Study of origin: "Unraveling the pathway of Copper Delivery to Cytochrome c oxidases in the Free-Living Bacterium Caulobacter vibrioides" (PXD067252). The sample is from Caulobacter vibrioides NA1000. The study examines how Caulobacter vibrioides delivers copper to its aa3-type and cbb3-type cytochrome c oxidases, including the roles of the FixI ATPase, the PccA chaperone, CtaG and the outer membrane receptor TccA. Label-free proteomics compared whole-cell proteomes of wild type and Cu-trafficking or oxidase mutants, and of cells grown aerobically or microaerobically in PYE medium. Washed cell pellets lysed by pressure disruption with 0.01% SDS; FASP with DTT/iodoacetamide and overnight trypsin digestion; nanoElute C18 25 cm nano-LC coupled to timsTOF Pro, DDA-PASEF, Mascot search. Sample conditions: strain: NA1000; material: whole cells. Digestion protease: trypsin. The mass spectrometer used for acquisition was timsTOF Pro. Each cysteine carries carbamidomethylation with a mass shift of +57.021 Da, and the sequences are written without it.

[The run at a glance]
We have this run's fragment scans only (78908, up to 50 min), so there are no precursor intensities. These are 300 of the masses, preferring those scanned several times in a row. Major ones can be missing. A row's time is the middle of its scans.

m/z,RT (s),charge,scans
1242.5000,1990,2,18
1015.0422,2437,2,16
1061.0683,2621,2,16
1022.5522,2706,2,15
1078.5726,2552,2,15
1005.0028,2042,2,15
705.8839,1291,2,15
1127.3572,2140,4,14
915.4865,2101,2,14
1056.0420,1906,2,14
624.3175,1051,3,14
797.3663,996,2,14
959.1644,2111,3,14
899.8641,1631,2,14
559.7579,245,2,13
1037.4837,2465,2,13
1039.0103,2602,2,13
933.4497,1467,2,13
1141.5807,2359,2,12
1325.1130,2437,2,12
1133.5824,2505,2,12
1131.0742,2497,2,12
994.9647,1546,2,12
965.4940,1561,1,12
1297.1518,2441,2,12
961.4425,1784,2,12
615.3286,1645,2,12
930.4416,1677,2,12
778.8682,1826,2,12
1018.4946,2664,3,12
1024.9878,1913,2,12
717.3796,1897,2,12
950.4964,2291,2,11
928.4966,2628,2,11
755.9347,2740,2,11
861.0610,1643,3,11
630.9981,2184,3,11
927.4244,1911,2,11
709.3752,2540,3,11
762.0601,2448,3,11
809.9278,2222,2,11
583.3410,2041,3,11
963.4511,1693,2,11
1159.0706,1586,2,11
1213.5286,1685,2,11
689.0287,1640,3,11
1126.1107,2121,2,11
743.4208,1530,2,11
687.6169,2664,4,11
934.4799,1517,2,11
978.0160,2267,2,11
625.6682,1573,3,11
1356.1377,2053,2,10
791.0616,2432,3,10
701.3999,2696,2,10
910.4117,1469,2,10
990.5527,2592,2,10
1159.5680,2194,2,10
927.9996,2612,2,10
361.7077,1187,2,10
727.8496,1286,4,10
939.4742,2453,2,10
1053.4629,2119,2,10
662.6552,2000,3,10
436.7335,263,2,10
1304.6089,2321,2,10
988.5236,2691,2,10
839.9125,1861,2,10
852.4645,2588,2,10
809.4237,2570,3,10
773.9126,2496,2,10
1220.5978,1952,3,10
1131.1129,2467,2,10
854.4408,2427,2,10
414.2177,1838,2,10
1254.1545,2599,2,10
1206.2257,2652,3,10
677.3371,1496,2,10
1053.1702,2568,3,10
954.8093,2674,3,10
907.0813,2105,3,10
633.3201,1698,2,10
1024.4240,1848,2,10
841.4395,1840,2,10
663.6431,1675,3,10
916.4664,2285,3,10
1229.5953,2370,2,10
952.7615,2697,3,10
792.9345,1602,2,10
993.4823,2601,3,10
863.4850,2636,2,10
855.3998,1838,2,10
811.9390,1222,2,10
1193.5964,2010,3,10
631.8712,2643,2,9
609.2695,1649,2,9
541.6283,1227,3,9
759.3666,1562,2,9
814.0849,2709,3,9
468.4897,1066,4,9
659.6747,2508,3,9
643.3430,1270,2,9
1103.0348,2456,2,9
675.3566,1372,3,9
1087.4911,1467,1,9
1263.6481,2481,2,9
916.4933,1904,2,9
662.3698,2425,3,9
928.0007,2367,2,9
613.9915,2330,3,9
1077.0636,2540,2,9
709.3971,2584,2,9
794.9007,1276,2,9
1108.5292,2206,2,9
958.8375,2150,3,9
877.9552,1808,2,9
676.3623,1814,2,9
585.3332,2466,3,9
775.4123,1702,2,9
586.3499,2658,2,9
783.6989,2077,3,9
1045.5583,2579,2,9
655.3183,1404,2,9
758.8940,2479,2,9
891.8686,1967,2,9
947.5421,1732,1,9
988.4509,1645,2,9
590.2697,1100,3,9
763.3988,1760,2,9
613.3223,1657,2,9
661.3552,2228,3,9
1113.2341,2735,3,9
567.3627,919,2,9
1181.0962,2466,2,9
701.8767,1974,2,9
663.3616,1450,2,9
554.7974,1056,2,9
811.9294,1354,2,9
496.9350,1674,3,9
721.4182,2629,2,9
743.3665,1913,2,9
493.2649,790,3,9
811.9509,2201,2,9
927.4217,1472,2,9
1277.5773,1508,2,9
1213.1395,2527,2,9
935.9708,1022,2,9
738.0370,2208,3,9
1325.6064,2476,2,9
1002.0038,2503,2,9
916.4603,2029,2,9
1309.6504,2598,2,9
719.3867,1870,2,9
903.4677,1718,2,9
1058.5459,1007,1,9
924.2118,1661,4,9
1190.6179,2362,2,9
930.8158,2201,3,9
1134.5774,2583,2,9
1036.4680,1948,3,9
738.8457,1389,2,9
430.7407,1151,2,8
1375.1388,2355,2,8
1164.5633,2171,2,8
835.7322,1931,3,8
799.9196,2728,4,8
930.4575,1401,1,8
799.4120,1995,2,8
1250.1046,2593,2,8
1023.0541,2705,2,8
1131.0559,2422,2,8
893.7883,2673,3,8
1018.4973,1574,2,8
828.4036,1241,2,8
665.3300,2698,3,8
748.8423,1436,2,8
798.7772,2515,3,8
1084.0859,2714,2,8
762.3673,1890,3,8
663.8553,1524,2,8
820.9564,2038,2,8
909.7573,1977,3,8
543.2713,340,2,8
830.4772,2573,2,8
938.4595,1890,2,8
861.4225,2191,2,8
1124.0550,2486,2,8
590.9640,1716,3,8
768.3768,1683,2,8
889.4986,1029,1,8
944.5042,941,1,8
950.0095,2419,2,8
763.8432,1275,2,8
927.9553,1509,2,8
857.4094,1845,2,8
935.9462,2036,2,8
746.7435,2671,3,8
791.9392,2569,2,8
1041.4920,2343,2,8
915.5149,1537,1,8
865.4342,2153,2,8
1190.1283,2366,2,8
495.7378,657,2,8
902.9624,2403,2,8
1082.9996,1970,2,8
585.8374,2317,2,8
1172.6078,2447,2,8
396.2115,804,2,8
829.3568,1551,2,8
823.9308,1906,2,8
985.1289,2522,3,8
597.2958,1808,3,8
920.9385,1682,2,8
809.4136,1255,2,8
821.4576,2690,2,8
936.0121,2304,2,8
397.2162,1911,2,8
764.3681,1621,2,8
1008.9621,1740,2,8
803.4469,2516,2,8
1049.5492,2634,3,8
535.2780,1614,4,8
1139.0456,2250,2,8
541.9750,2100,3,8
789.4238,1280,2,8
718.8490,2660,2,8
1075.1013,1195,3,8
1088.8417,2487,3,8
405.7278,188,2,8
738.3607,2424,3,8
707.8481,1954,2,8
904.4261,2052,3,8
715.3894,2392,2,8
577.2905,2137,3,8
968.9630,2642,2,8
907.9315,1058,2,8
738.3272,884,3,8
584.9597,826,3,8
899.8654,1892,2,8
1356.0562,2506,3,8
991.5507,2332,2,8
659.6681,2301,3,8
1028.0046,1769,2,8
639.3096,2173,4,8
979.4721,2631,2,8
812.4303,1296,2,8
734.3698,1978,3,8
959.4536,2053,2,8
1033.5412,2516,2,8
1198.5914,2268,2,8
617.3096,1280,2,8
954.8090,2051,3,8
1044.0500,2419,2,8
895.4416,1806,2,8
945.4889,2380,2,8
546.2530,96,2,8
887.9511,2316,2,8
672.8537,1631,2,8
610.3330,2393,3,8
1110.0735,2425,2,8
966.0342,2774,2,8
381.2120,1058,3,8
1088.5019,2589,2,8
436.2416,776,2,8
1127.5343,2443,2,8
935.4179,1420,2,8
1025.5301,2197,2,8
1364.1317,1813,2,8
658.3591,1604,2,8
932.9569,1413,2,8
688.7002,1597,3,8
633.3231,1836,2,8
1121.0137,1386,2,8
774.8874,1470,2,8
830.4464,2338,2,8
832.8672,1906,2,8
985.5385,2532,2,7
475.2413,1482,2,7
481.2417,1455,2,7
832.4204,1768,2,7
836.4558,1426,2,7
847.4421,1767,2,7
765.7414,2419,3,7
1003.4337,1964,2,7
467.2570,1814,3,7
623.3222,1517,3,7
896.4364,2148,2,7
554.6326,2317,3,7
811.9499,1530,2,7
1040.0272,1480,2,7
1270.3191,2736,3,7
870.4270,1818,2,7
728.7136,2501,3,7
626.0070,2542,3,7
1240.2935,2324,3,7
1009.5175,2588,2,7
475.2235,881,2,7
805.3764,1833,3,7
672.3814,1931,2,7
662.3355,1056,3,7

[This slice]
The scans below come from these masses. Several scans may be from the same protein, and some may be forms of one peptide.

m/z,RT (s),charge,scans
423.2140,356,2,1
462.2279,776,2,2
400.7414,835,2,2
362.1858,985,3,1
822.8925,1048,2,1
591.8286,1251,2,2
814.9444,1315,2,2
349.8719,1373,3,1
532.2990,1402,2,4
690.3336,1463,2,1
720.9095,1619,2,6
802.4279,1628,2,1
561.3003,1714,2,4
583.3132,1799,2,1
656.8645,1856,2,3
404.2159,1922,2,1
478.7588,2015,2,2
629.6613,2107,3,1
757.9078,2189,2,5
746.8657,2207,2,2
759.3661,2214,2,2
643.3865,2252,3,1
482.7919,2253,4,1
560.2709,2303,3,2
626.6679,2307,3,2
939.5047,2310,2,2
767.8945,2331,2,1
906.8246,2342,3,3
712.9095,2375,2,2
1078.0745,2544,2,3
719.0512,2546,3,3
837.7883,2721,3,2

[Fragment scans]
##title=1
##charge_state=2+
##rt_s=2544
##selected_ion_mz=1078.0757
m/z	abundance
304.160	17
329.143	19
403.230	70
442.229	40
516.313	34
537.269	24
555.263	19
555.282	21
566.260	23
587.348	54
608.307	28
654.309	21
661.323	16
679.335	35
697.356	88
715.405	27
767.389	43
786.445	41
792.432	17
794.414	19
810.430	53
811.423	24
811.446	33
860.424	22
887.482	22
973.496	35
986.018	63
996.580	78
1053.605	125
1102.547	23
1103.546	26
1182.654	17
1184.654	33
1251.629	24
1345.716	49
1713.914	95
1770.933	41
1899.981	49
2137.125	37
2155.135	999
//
Likeliest peptide: IAAEGPSALYEGPIAQAIVER [0.99]
Fragment ions:
- y2, 304.160
- y3, 403.230
- y4, 516.313
- y5, 587.348
- y6, 715.405
- y7, 786.445
- y9, 996.580
- y10, 1053.605
- y11, 1182.654
- y12, 1345.716
- y16, 1713.914
- y17, 1770.933
- y18, 1899.981
- y19++, 986.018
- b5, 442.229
- b8, 697.356
- b9, 810.430
- b10, 973.496
- b11, 1102.547
- b7-H2O, 608.307
- b8-H2O, 679.335
- b9-H2O, 792.432
- parent, 2155.135
- internal AAEG, 329.143
- b11 13C, 1103.546

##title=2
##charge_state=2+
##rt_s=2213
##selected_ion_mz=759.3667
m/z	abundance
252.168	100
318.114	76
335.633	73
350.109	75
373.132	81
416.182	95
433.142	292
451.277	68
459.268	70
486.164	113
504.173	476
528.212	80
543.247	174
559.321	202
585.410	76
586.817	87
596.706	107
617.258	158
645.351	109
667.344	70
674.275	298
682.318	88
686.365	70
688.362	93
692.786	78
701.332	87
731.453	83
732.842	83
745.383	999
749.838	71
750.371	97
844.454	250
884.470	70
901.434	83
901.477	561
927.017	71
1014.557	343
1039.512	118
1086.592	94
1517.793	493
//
Likeliest peptide: DAMDALGVGEGEVVR [0.99]
Fragment ions:
- y5, 559.321
- y6, 688.362
- y7, 745.383
- y8, 844.454
- y9, 901.477
- y10, 1014.557
- b3, 318.114
- b4, 433.142
- b5, 504.173
- b6, 617.258
- b7, 674.275
- b5-H2O, 486.164
- parent-H2O++, 750.371

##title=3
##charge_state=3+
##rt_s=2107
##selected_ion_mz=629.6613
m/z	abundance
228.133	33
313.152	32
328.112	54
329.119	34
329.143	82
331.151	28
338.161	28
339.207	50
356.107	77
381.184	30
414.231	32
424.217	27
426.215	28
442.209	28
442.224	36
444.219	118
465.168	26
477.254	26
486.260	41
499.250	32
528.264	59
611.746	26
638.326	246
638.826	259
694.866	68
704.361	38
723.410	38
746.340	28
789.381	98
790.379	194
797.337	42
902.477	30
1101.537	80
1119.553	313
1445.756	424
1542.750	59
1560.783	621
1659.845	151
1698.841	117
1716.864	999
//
Likeliest peptide: AVGVDGIGVGGELYRPGDR [0.90]
Fragment ions:
- y4, 444.219
- y10, 1119.553
- y12++, 638.326
- y13++, 694.866
- y14, 1445.756
- y15, 1560.783
- y16, 1659.845
- y17, 1716.864
- b3, 228.133
- b5, 442.224
- b6, 499.250
- y4-H2O, 426.215
- y10-H2O, 1101.537
- y15-H2O, 1542.750
- y17-H2O, 1698.841
- b5-H2O, 424.217
- a5, 414.231
- internal GVDG, 329.143
- y12++ 13C, 638.826

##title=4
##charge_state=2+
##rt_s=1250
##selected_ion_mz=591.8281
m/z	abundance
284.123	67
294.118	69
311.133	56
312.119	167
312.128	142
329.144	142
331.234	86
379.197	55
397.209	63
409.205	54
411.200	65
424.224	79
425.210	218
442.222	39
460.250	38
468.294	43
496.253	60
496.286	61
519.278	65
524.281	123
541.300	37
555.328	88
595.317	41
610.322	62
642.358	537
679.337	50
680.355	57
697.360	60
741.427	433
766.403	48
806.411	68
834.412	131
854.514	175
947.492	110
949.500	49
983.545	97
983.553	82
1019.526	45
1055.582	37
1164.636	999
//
Likeliest peptide: QAELVSSHIAK [0.99]
Fragment ions:
- y3, 331.234
- y4, 468.294
- y5, 555.328
- y6, 642.358
- y7, 741.427
- y8, 854.514
- y9, 983.553
- b3, 329.144
- b5, 541.300
- b3-H2O, 311.133
- b3-NH3, 312.119
- b4-H2O, 424.224
- b6-H2O, 610.322
- b7-H2O, 697.360
- b8-H2O, 834.412
- b9-H2O, 947.492
- b10-NH3, 1019.526
- internal SSH-H2O, 294.118
- internal SSH, 312.128
- internal VSSH, 411.200

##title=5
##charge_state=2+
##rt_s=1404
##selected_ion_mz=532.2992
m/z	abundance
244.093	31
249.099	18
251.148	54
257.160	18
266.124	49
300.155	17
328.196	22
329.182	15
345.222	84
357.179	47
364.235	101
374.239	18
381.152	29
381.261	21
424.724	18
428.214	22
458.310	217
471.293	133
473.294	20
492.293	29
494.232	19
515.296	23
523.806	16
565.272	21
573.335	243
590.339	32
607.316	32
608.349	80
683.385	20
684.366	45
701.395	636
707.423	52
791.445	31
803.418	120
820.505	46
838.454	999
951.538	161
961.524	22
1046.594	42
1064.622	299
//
Likeliest peptide: DGAIVHPNLK [0.90]
Fragment ions:
- y3, 374.239
- y4, 471.293
- y5, 608.349
- y6, 707.423
- y7, 820.505
- b3, 244.093
- b4, 357.179
- a4, 329.182
Likely interfering peptide: LLHQDLAVR (2+, m/z 532.81): y3 345.222, b3 364.235, y4 458.310, b4 492.293, y5 573.335, b5 607.316, y6 701.395, b7 791.445, y7 838.454, y8 951.538

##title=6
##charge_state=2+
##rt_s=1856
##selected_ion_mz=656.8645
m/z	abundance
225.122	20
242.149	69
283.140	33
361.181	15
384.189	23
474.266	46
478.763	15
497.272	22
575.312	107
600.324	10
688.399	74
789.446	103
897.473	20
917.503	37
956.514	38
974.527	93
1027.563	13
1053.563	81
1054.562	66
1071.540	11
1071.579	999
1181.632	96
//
Likeliest peptide: IQPGQTLTLADR [0.99]
Fragment ions:
- y3, 361.181
- y4, 474.266
- y5, 575.312
- y6, 688.399
- y7, 789.446
- y8, 917.503
- y9, 974.527
- y10, 1071.579
- y11++, 600.324
- b2, 242.149
- y9-H2O, 956.514
- y9-H2O++, 478.763
- y10-H2O, 1053.563
- y10-NH3, 1054.562
- y11-H2O, 1181.632
- b2-NH3, 225.122
- internal QPG, 283.140
- internal PGQT, 384.189
- internal PGQTL, 497.272

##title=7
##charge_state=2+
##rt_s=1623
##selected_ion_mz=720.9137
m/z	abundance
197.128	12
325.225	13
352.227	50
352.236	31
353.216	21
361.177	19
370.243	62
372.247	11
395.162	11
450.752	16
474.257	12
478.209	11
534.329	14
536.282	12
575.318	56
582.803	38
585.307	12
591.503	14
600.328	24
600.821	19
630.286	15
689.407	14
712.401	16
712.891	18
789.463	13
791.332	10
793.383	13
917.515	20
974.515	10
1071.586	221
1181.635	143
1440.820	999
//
Relative to scan 6, the neutral mass is about 128.10 Da heavier. Recurring here: scan 6's y3, y5, y7, y8, y9, y10 and y11++. Shifted by that mass: scan 6's b2 to 370.243 (b3 here).
Likeliest peptide: KIQPGQTLTLADR [0.99]
Fragment ions:
- y3, 361.177
- y5, 575.318
- y7, 789.463
- y8, 917.515
- y9, 974.515
- y10, 1071.586
- y11++, 600.328
- b3, 370.243
- y8-NH3++, 450.752
- y11-H2O, 1181.635
- b3-H2O, 352.236
- b3-NH3, 353.216
- parent-NH3++, 712.401
- parent, 1440.820

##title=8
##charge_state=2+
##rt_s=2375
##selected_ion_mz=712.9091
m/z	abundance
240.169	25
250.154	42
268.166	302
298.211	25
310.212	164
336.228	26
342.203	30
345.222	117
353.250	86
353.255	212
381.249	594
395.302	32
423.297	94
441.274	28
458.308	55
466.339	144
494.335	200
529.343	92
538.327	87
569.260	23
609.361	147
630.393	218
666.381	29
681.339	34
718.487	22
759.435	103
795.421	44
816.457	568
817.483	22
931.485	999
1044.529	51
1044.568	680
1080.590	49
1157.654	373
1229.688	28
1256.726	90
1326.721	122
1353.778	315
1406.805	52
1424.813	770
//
Likeliest peptide: APVLIDGETAILGR [0.99]
Fragment ions:
- y3, 345.222
- y4, 458.308
- y5, 529.343
- y6, 630.393
- y7, 759.435
- y8, 816.457
- y9, 931.485
- y10, 1044.568
- y11, 1157.654
- y12, 1256.726
- y13, 1353.778
- b3, 268.166
- b4, 381.249
- b5, 494.335
- b6, 609.361
- b7, 666.381
- b8, 795.421
- b11, 1080.590
- b3-H2O, 250.154
- a3, 240.169
- a4, 353.255
- a5, 466.339
- parent, 1424.813
- internal AIL, 298.211
- internal PVL, 310.212
- internal LID, 342.203
- internal PVLI, 423.297
- internal VLID, 441.274
- internal PVLID, 538.327

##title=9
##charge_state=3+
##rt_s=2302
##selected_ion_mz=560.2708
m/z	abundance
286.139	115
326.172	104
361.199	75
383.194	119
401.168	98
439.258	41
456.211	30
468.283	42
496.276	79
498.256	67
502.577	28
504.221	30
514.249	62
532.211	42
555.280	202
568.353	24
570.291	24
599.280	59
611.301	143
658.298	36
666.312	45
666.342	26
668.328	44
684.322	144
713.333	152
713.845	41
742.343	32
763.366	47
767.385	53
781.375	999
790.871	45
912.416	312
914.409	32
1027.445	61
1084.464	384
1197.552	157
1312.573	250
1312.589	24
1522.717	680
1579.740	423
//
Likeliest peptide: VGPLDLGDMPEGHWR [0.99]
Fragment ions:
- y2, 361.199
- y3, 498.256
- y4, 555.280
- y5, 684.322
- y6, 781.375
- y7, 912.416
- y8, 1027.445
- y9, 1084.464
- y10, 1197.552
- y10++, 599.280
- y11, 1312.573
- y12++, 713.333
- y13, 1522.717
- y14, 1579.740
- b8, 767.385
- y5-H2O, 666.312
- y6-H2O, 763.366
- internal DLG, 286.139
- internal PLD, 326.172
- internal GPLD, 383.194
- internal DLGD, 401.168
- internal PLDL, 439.258
- internal PLDLG, 496.276
- internal PLDLGD, 611.301

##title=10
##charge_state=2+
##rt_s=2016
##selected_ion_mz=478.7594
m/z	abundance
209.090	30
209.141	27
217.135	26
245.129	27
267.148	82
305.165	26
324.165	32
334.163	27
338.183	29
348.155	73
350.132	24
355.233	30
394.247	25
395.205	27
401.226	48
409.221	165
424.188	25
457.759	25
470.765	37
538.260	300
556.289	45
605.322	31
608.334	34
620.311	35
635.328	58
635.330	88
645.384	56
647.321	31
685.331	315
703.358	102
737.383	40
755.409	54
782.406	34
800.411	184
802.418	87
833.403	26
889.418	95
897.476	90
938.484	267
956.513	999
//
Likeliest peptide: RPFFSFR [0.99]
Fragment ions:
- y3, 409.221
- y4, 556.289
- y5, 703.358
- y6, 800.411
- b3, 401.226
- b5, 635.330
- b6, 782.406
- y2-NH3, 305.165
- parent, 956.513

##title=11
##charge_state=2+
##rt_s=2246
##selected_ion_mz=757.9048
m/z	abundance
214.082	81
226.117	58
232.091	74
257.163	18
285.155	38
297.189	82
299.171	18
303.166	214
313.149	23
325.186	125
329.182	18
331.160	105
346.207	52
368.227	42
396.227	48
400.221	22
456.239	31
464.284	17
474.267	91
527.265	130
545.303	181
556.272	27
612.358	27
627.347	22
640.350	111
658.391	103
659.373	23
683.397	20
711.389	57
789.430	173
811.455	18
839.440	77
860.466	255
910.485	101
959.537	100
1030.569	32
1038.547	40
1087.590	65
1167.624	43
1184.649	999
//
Likeliest peptide: SSGVPGAVAMLAQAQK [0.99]
Fragment ions:
- y3, 346.207
- y4, 474.267
- y5, 545.303
- y6, 658.391
- y7, 789.430
- y8, 860.466
- y9, 959.537
- y10, 1030.569
- y11, 1087.590
- y12, 1184.649
- b3, 232.091
- b4, 331.160
- b7, 556.272
- y3-NH3, 329.182
- y12-NH3, 1167.624
- b3-H2O, 214.082
- b4-H2O, 313.149
- a4, 303.166
- internal PGA, 226.117
- internal GAVA, 299.171
- internal VPGA, 325.186
- internal PGAVA, 396.227
- internal PGAVAM, 527.265

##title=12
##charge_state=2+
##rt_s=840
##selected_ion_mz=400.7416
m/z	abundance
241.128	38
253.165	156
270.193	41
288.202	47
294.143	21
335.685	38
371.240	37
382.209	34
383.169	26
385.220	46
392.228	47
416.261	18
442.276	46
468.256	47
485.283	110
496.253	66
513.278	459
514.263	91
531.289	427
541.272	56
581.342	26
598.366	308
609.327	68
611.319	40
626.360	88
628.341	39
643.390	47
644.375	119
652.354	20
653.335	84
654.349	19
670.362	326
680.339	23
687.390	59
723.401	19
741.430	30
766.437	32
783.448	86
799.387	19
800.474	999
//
Likeliest peptide: LRGADLR [0.65] or LRDAGLR [0.05]
More than one sequence is compatible with the scan.
Fragment ions (first sequence):
- y2, 288.202
- y5, 531.289
- y6, 687.390
- b2, 270.193
- b5, 513.278
- b6, 626.360
- y3-H2O, 385.220
- y5-NH3, 514.263
- y6-NH3, 670.362
- y6-NH3++, 335.685
- b2-NH3, 253.165
- b5-NH3, 496.253
- a5, 485.283
- a6, 598.366
- parent-NH3++, 392.228
- parent, 800.474

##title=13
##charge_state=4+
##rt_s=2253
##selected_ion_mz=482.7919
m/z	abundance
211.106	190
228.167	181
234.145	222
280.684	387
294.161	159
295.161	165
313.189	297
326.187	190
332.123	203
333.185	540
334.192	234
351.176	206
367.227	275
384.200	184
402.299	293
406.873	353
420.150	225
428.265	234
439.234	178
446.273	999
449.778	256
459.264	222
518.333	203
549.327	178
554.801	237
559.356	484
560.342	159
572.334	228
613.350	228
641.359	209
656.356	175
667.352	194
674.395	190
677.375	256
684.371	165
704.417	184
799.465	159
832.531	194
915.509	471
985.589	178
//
Likeliest peptide: VKPIHVLSGPNLNLLGTR [0.60]
Fragment ions:
- y3, 333.185
- y4, 446.273
- y5, 559.356
- b2, 228.167
- y4-H2O, 428.265

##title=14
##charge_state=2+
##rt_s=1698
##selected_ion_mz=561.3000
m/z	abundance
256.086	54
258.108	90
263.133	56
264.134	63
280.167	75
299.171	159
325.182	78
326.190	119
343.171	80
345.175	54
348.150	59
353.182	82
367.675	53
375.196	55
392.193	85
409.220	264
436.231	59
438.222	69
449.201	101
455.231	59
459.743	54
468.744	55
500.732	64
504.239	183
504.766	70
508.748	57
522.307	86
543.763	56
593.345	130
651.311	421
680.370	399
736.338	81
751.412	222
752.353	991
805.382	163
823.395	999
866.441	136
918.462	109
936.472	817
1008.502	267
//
Likeliest peptide: IAADASALYAR [0.99]
Fragment ions:
- y3, 409.220
- y4, 522.307
- y5, 593.345
- y6, 680.370
- y7, 751.412
- y8, 866.441
- y10, 1008.502
- y10++, 504.766
- y3-NH3, 392.193
- b4-H2O, 353.182
- internal AAD, 258.108

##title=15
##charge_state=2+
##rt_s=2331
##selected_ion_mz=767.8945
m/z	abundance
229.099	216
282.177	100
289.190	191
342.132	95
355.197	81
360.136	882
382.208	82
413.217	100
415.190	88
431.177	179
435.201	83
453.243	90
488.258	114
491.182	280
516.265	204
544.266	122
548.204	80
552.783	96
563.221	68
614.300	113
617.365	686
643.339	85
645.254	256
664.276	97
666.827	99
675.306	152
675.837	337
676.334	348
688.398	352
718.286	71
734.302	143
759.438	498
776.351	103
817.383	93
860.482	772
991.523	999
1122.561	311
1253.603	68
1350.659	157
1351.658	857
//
Likeliest peptide: ALPMMMTAAGTVAAAK [0.99]
Fragment ions:
- y3, 289.190
- y7, 617.365
- y8, 688.398
- y9, 759.438
- y10, 860.482
- y11, 991.523
- y12, 1122.561
- y13, 1253.603
- y14, 1350.659
- y14++, 675.837
- b3, 282.177
- b4, 413.217
- b5, 544.266
- b6, 675.306
- b7, 776.351
- y12-H2O++, 552.783
- y14-H2O++, 666.827
- a5, 516.265
- internal PM, 229.099
- internal PMMM, 491.182
- y14++ 13C, 676.334

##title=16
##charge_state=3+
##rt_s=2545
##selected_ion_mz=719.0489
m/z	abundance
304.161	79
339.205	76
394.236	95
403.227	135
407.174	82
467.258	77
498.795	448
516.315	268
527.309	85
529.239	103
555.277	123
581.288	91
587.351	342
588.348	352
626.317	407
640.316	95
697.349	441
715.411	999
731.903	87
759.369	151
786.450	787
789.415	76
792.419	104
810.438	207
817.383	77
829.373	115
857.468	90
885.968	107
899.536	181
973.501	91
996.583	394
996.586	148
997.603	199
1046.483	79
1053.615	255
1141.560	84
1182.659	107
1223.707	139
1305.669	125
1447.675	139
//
Same neutral mass as scan 1, in a different charge state and at about the same time. Recurring here: scan 1's y3, y4, y5, y6, y7, y9, y10 and y11.
Likeliest peptide: IAAEGPSALYEGPIAQAIVER [0.99]
Fragment ions:
- y2, 304.161
- y3, 403.227
- y4, 516.315
- y5, 587.351
- y6, 715.411
- y7, 786.450
- y8, 899.536
- y9, 996.583
- y9++, 498.795
- y10, 1053.615
- y10++, 527.309
- y11, 1182.659
- y16++, 857.468
- y17++, 885.968
- b7, 626.317
- b8, 697.349
- b9, 810.438
- b10, 973.501
- b9-H2O, 792.419
- b12-H2O, 1141.560
- internal GPIA, 339.205

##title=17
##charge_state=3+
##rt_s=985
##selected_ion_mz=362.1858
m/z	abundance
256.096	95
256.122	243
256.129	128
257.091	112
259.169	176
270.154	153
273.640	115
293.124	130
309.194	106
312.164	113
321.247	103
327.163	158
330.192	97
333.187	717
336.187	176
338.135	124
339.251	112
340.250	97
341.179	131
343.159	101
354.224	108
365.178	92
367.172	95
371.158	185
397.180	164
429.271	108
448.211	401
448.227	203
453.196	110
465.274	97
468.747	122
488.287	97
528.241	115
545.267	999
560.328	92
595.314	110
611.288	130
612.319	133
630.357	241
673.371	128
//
Likeliest peptide: YFTKPDGTR [0.98]
Fragment ions:
- y3, 333.187
- y4, 448.211
- y5, 545.267
- y6, 673.371
- y5-NH3, 528.241
- b2-H2O, 293.124
- internal KPD, 341.179
- internal PDGT, 371.158

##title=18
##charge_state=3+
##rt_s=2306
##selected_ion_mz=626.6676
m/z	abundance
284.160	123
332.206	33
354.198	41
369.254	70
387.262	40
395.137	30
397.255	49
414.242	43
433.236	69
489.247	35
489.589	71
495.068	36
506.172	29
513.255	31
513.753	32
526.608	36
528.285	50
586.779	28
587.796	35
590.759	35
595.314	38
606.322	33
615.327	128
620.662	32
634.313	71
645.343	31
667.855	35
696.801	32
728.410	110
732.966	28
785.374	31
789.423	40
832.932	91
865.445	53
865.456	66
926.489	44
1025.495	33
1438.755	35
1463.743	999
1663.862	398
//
Likeliest peptide: TLSIPVIECHLSNPAAR [0.65] or TLSLPVIECHLSNPAAR [0.35]
Mass alone cannot separate the I and L versions.
Fragment ions (first sequence):
- y4, 414.242
- y5, 528.285
- y6, 615.327
- y7, 728.410
- y8, 865.456
- y8++, 433.236
- y9, 1025.495
- y9++, 513.255
- y11++, 634.313
- y13, 1463.743
- y15, 1663.862
- b3-H2O, 284.160
- parent-H2O+++, 620.662
- y9++ 13C, 513.753

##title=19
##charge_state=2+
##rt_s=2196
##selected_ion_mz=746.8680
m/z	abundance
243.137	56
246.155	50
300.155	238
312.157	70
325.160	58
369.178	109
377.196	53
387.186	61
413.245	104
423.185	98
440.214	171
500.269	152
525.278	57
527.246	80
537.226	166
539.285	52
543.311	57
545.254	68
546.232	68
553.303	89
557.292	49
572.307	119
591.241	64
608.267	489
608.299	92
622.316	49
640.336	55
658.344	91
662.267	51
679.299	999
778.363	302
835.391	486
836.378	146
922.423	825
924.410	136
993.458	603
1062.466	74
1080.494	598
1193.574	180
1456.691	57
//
Likeliest peptide: GLELSASGVAACMAR [0.99]
Fragment ions:
- y2, 246.155
- y3, 377.196
- y4, 537.226
- y5, 608.267
- y6, 679.299
- y7, 778.363
- y8, 835.391
- y9, 922.423
- y10, 993.458
- y11, 1080.494
- y12, 1193.574
- b3, 300.155
- b5, 500.269
- b7, 658.344
- y5-NH3, 591.241
- y6-NH3, 662.267
- b6-H2O, 553.303
- b7-H2O, 640.336

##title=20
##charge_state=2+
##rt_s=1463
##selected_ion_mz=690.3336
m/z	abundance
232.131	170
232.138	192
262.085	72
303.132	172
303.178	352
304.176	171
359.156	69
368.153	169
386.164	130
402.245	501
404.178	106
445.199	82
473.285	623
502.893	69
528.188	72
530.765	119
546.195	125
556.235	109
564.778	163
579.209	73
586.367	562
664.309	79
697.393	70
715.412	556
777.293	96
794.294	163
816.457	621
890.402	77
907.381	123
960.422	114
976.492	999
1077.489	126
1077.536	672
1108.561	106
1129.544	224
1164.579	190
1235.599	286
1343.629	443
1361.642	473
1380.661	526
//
Likeliest peptide: SGASTCTELAVAGR [0.99]
Fragment ions:
- y2, 232.138
- y3, 303.178
- y4, 402.245
- y5, 473.285
- y6, 586.367
- y7, 715.412
- y8, 816.457
- y9, 976.492
- y10, 1077.536
- y11, 1164.579
- y12, 1235.599
- b4, 303.132
- b5, 404.178
- b8, 794.294
- b9, 907.381
- b11, 1077.489
- y7-H2O, 697.393
- y10-NH3++, 530.765
- b5-H2O, 386.164
- b6-H2O, 546.195
- b10-H2O, 960.422
- internal TC, 262.085

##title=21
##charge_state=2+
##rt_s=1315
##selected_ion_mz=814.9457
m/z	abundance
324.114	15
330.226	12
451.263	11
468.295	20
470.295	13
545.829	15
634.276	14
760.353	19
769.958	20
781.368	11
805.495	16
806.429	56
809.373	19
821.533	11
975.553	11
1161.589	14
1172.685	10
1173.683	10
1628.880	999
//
Likeliest peptide: ACAHVVGNPVRPPVR [0.60]
Fragment ions:
- y4, 468.295
- y10++, 545.829
- b8, 809.373
- b11, 1161.589
- y4-NH3, 451.263
- y11-NH3, 1172.685
- parent-NH3++, 806.429
- parent, 1628.880
- y11-NH3 13C, 1173.683

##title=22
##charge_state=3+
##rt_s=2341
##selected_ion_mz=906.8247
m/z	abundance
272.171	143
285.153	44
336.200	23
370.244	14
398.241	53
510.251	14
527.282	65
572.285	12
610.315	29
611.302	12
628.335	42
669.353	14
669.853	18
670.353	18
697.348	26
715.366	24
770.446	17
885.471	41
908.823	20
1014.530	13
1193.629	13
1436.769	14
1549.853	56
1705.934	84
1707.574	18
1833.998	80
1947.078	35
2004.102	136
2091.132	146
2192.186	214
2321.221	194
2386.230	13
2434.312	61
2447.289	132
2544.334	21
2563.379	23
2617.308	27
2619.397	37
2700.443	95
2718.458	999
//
Likeliest peptide: VGQLETSGLQGVIVRPGNVLEGGADPR [0.99]
Fragment ions:
- y2, 272.171
- y6, 572.285
- y13++, 669.353
- y14, 1436.769
- y15, 1549.853
- y17, 1705.934
- y18, 1833.998
- y19, 1947.078
- y20, 2004.102
- y21, 2091.132
- y22, 2192.186
- y23, 2321.221
- y24, 2434.312
- y26, 2619.397
- b3, 285.153
- b4, 398.241
- b5, 527.282
- b6, 628.335
- b7, 715.366
- b9, 885.471
- b25, 2447.289
- b26, 2544.334
- b5-NH3, 510.251
- b6-H2O, 610.315
- b6-NH3, 611.302
- b7-H2O, 697.348
- a4, 370.244
- parent, 2718.458
- y13++ 13C, 669.853
- y13++ 13C2, 670.353

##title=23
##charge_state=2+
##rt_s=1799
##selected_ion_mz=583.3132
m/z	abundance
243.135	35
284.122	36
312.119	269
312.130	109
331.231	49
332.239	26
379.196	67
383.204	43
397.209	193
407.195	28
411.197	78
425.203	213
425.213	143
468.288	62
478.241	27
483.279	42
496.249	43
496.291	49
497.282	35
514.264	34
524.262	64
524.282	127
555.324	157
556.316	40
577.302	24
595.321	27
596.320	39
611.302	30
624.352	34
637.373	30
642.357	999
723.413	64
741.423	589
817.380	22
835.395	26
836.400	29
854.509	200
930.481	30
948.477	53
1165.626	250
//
Against scan 4, the neutral mass is about 17.03 Da lighter. Shared peaks include that scan's y3, y4, y5, y6, y7 and y8. Shifted by that mass: that scan's b3 to 312.119.
Likeliest peptide: (-17.03)-QAELVSSHIAK [0.99]
Fragment ions:
- y3, 331.231
- y4, 468.288
- y5, 555.324
- y6, 642.357
- y7, 741.423
- y8, 854.509
- b3, 312.119
- b4, 425.203
- b6, 611.302
- b8, 835.395
- b9, 948.477
- y6-H2O, 624.352
- y7-H2O, 723.413
- y9-H2O++, 483.279
- b4-H2O, 407.195
- b8-H2O, 817.380
- a3, 284.122
- a4, 397.209
- parent, 1165.626
- internal EL, 243.135
- internal SSH, 312.130
- internal VSSH, 411.197
- internal SSHI, 425.213

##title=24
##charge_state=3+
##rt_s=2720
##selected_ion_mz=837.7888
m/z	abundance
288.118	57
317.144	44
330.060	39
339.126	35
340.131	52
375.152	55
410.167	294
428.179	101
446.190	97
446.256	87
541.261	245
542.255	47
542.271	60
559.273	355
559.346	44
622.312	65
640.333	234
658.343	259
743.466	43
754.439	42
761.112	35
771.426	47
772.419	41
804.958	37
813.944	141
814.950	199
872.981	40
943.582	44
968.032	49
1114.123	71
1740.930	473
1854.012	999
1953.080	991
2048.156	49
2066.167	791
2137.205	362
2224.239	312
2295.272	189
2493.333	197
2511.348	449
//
Likeliest peptide: ESASALVINPAGYGHTSIALLDALK [0.99]
Fragment ions:
- y5, 559.346
- y7, 743.466
- y9, 943.582
- y16++, 813.944
- y17, 1740.930
- y18, 1854.012
- y19, 1953.080
- y20, 2066.167
- y21, 2137.205
- y22, 2224.239
- y23, 2295.272
- b3, 288.118
- b4, 375.152
- b5, 446.190
- b6, 559.273
- b7, 658.343
- b8, 771.426
- y19-H2O++, 968.032
- y20-H2O, 2048.156
- b5-H2O, 428.179
- b6-H2O, 541.261
- b7-H2O, 640.333
- parent, 2511.348
- internal SASA, 317.144

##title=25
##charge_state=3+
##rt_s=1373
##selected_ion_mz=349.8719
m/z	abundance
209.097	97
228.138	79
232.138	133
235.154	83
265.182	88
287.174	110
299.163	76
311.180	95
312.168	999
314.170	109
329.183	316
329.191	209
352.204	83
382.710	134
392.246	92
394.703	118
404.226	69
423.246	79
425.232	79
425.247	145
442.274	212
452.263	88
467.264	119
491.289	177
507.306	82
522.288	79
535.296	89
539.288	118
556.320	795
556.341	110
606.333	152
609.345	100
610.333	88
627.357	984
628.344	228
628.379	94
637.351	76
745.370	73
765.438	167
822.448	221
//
Likeliest peptide: ILGHANLPGR [0.99]
Fragment ions:
- y2, 232.138
- y3, 329.191
- y4, 442.274
- y5, 556.320
- y6, 627.357
- y7++, 382.710
- b6, 606.333
- y3-H2O, 311.180
- y3-NH3, 312.168
- y4-NH3, 425.247
- y5-NH3, 539.288
- y6-NH3, 610.333

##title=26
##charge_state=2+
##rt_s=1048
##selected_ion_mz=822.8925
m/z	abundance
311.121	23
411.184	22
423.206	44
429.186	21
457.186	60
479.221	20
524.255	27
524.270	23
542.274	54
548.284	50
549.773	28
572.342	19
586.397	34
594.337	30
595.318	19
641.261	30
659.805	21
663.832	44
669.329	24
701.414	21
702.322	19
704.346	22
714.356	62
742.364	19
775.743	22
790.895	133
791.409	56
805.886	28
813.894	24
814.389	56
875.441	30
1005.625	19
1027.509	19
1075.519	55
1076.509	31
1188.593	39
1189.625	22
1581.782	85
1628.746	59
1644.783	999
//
Likeliest peptide: AM(+15.99)THIAENVGGTHYK [0.90]
Fragment ions:
- y4, 548.284
- y8, 875.441
- y10, 1075.519
- y11, 1188.593
- b4, 457.186
- b13-NH3++, 659.805
- parent-CH4SO++, 790.895
- parent-H2O++, 813.894
- parent-NH3++, 814.389
- parent, 1644.783

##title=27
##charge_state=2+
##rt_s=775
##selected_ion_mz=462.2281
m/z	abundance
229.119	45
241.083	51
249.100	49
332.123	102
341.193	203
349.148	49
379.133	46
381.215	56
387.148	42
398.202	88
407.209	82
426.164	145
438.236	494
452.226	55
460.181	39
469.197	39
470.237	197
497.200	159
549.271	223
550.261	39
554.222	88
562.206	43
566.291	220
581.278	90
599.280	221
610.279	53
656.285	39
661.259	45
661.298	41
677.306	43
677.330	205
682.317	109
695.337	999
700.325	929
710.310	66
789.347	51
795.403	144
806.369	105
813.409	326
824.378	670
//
Likeliest peptide: VEEQGYAK [0.99]
Fragment ions:
- y3, 381.215
- y4, 438.236
- y5, 566.291
- y6, 695.337
- y7, 824.378
- b2, 229.119
- y5-NH3, 549.271
- y6-H2O, 677.330
- y7-H2O, 806.369
- b4-NH3, 469.197

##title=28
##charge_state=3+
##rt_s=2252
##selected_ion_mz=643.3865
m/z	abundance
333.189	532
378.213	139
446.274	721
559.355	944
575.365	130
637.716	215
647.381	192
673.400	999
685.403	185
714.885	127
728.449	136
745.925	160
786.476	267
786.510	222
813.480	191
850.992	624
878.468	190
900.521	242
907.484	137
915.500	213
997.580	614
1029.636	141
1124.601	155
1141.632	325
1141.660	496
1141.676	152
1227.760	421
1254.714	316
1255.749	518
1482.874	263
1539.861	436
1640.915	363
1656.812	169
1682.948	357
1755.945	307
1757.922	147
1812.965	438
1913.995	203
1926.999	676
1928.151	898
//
Likeliest peptide: VKPIHVLSGPNLNLLGTR [0.99]
Fragment ions:
- y3, 333.189
- y4, 446.274
- y5, 559.355
- y6, 673.400
- y7, 786.476
- y8, 900.521
- y9, 997.580
- y11, 1141.632
- y12, 1254.714
- y14++, 745.925
- y16++, 850.992
- b5, 575.365
- b12, 1255.749
- b13++, 685.403
- b14, 1482.874
- y11-NH3, 1124.601
- a12, 1227.760
- parent-NH3+++, 637.716
- parent, 1928.151

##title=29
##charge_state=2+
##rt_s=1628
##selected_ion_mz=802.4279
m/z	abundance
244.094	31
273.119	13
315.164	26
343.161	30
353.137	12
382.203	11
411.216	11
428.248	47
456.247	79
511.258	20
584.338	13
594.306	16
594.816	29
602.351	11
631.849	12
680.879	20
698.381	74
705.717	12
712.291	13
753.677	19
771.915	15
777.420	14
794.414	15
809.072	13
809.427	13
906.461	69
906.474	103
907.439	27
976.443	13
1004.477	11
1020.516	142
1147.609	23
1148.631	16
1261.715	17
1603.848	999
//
Likeliest peptide: AGDVLKNPAYAETVR [0.90]
Fragment ions:
- y7, 809.427
- y8, 906.474
- y9, 1020.516
- y11, 1261.715
- y12++, 680.879
- b3, 244.094
- b4, 343.161
- b5, 456.247
- b6, 584.338
- b7, 698.381
- b8-H2O, 777.420
- parent, 1603.848

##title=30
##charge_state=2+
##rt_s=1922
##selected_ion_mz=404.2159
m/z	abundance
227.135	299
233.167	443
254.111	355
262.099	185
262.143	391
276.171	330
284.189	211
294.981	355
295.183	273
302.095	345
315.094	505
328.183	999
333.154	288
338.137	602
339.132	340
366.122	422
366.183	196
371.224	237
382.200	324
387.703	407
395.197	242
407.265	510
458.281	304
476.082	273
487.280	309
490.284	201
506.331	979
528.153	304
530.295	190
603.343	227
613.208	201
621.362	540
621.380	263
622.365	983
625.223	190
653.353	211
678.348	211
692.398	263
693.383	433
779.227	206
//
Likeliest peptide: DADVLFK [0.99]
Fragment ions:
- y3, 407.265
- y4, 506.331
- y5, 621.362
- y6, 692.398
- b3, 302.095
- y2-H2O, 276.171
- y5-H2O, 603.343

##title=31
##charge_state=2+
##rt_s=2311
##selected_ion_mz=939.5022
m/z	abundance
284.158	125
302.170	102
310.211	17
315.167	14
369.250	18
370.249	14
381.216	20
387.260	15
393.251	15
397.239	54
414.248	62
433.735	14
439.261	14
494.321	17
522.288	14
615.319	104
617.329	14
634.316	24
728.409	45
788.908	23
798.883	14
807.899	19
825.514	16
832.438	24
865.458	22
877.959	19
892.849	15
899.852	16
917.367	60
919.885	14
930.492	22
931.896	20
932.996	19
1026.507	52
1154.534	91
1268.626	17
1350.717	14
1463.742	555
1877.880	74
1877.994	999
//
Likeliest peptide: TLSIPVIECHLSNPAAR [0.65] or TLSLPVIECHLSNPAAR [0.35]
Mass alone cannot separate the I and L versions.
Fragment ions (first sequence):
- y4, 414.248
- y6, 615.319
- y7, 728.409
- y8, 865.458
- y10, 1154.534
- y11++, 634.316
- y13, 1463.742
- y14++, 788.908
- y15++, 832.438
- b3, 302.170
- b12, 1350.717
- b3-H2O, 284.158
- b4-H2O, 397.239
- parent-H2O++, 930.492
- parent, 1877.994
- internal IPV, 310.211
- internal LSN, 315.167

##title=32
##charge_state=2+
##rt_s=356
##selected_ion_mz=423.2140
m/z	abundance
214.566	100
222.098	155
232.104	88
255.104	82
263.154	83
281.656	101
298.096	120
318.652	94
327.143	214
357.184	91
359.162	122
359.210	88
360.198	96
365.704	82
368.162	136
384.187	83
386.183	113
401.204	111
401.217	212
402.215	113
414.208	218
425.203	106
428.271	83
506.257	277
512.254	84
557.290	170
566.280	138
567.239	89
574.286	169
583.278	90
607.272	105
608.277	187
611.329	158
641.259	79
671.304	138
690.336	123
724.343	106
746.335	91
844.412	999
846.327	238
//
Likeliest peptide: REAGEGAR [0.90]
Fragment ions:
- b3, 357.184
- b4, 414.208
- b7, 671.304

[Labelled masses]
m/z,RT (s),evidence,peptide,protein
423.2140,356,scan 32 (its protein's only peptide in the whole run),REAGEGAR,Phage host specificity protein (A0A0H3CBQ2) (rests on one peptide)
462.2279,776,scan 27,VEEQGYAK,bcerS
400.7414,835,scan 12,LRGADLR (uncertain),-
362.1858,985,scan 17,YFTKPDGTR,Glutathione hydrolase proenzyme (A0A0H3C5S0)
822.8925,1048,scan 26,AM(+15.99)THIAENVGGTHYK,bcerS
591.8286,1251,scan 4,QAELVSSHIAK,NAD(P) transhydrogenase subunit alpha part 1 (A0A0H3CC88)
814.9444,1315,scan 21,ACAHVVGNPVRPPVR (uncertain),"murG, if the peptide is right"
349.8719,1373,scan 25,ILGHANLPGR,NAD(P) transhydrogenase subunit alpha part 1 (A0A0H3CC88)
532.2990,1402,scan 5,DGAIVHPNLK,NAD(P) transhydrogenase subunit alpha part 1 (A0A0H3CC88)
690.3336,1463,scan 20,SGASTCTELAVAGR,murG
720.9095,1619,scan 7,KIQPGQTLTLADR,Dual-specificity RNA pseudouridine synthase RluF (A0A0H3C4W2)
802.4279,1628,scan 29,AGDVLKNPAYAETVR,Glutathione hydrolase proenzyme (A0A0H3C5S0)
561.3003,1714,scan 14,IAADASALYAR,NAD(P) transhydrogenase subunit alpha part 1 (A0A0H3CC88)
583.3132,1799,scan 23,(-17.03)-QAELVSSHIAK,NAD(P) transhydrogenase subunit alpha part 1 (A0A0H3CC88)
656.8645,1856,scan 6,IQPGQTLTLADR,Dual-specificity RNA pseudouridine synthase RluF (A0A0H3C4W2)
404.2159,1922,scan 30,DADVLFK,NAD(P) transhydrogenase subunit alpha part 1 (A0A0H3CC88)
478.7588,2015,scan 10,RPFFSFR,"Arginine N-succinyltransferase, beta chain (A0A0H3CA03)"
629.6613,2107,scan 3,AVGVDGIGVGGELYRPGDR,2-dehydro-3-deoxy-6-phosphogalactonate aldolase (A0A0H3C6E0)
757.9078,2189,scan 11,SSGVPGAVAMLAQAQK,Glutathione hydrolase proenzyme (A0A0H3C5S0)
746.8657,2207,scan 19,GLELSASGVAACMAR,Methyltransferase (A0A0H3C502)
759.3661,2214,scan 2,DAMDALGVGEGEVVR,"Arginine N-succinyltransferase, beta chain (A0A0H3CA03)"
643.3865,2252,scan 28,VKPIHVLSGPNLNLLGTR,aroQ
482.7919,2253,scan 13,VKPIHVLSGPNLNLLGTR (uncertain),"aroQ, if the peptide is right"
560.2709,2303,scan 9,VGPLDLGDMPEGHWR,Dual-specificity RNA pseudouridine synthase RluF (A0A0H3C4W2)
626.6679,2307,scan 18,TLSIPVIECHLSNPAAR (I or L uncertain),aroQ
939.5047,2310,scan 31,TLSIPVIECHLSNPAAR (I or L uncertain),aroQ
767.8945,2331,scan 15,ALPMMMTAAGTVAAAK,NAD(P) transhydrogenase subunit alpha part 1 (A0A0H3CC88)
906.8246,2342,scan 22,VGQLETSGLQGVIVRPGNVLEGGADPR,Glutathione hydrolase proenzyme (A0A0H3C5S0)
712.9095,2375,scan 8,APVLIDGETAILGR,"Arginine N-succinyltransferase, beta chain (A0A0H3CA03)"
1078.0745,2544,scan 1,IAAEGPSALYEGPIAQAIVER,Glutathione hydrolase proenzyme (A0A0H3C5S0)
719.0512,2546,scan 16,IAAEGPSALYEGPIAQAIVER,Glutathione hydrolase proenzyme (A0A0H3C5S0)
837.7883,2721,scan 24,ESASALVINPAGYGHTSIALLDALK,aroQ

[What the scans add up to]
- Scans 1, 11, 16, 17, 22 and 29: 5 peptides of Glutathione hydrolase proenzyme (CCNA_00565, A0A0H3C5S0). These scans cover residues 143-158, 206-214, 217-231, 233-253 and 546-572 of its 580 residues.
- Scans 2, 8 and 10: 3 peptides of Arginine N-succinyltransferase, beta chain (CCNA_01678, A0A0H3CA03). These scans cover residues 84-90 and 303-331 of its 334 residues.
- Scans 4, 5, 14, 15, 23, 25 and 30: 6 peptides of NAD(P) transhydrogenase subunit alpha part 1 (CCNA_03414, A0A0H3CC88). These scans cover residues 70-76, 157-172, 245-255, 316-336 and 369-378 of its 380 residues.
- Scans 6, 7 and 9: 3 peptides of Dual-specificity RNA pseudouridine synthase RluF (CCNA_00898, A0A0H3C4W2). These scans cover residues 52-64 and 228-242 of its 255 residues.
- Scans 18, 24, 28 and 31: 3 peptides of 3-dehydroquinate dehydratase (aroQ, B8GWN2). These scans cover residues 2-19 and 67-108 of its 146 residues. Scan 13 may belong here too.
- Scans 26 and 27: 2 peptides of Bacterial ceramide synthase (bcerS, A0A0H3C8X0). These scans cover residues 167-174 and 361-375 of its 384 residues.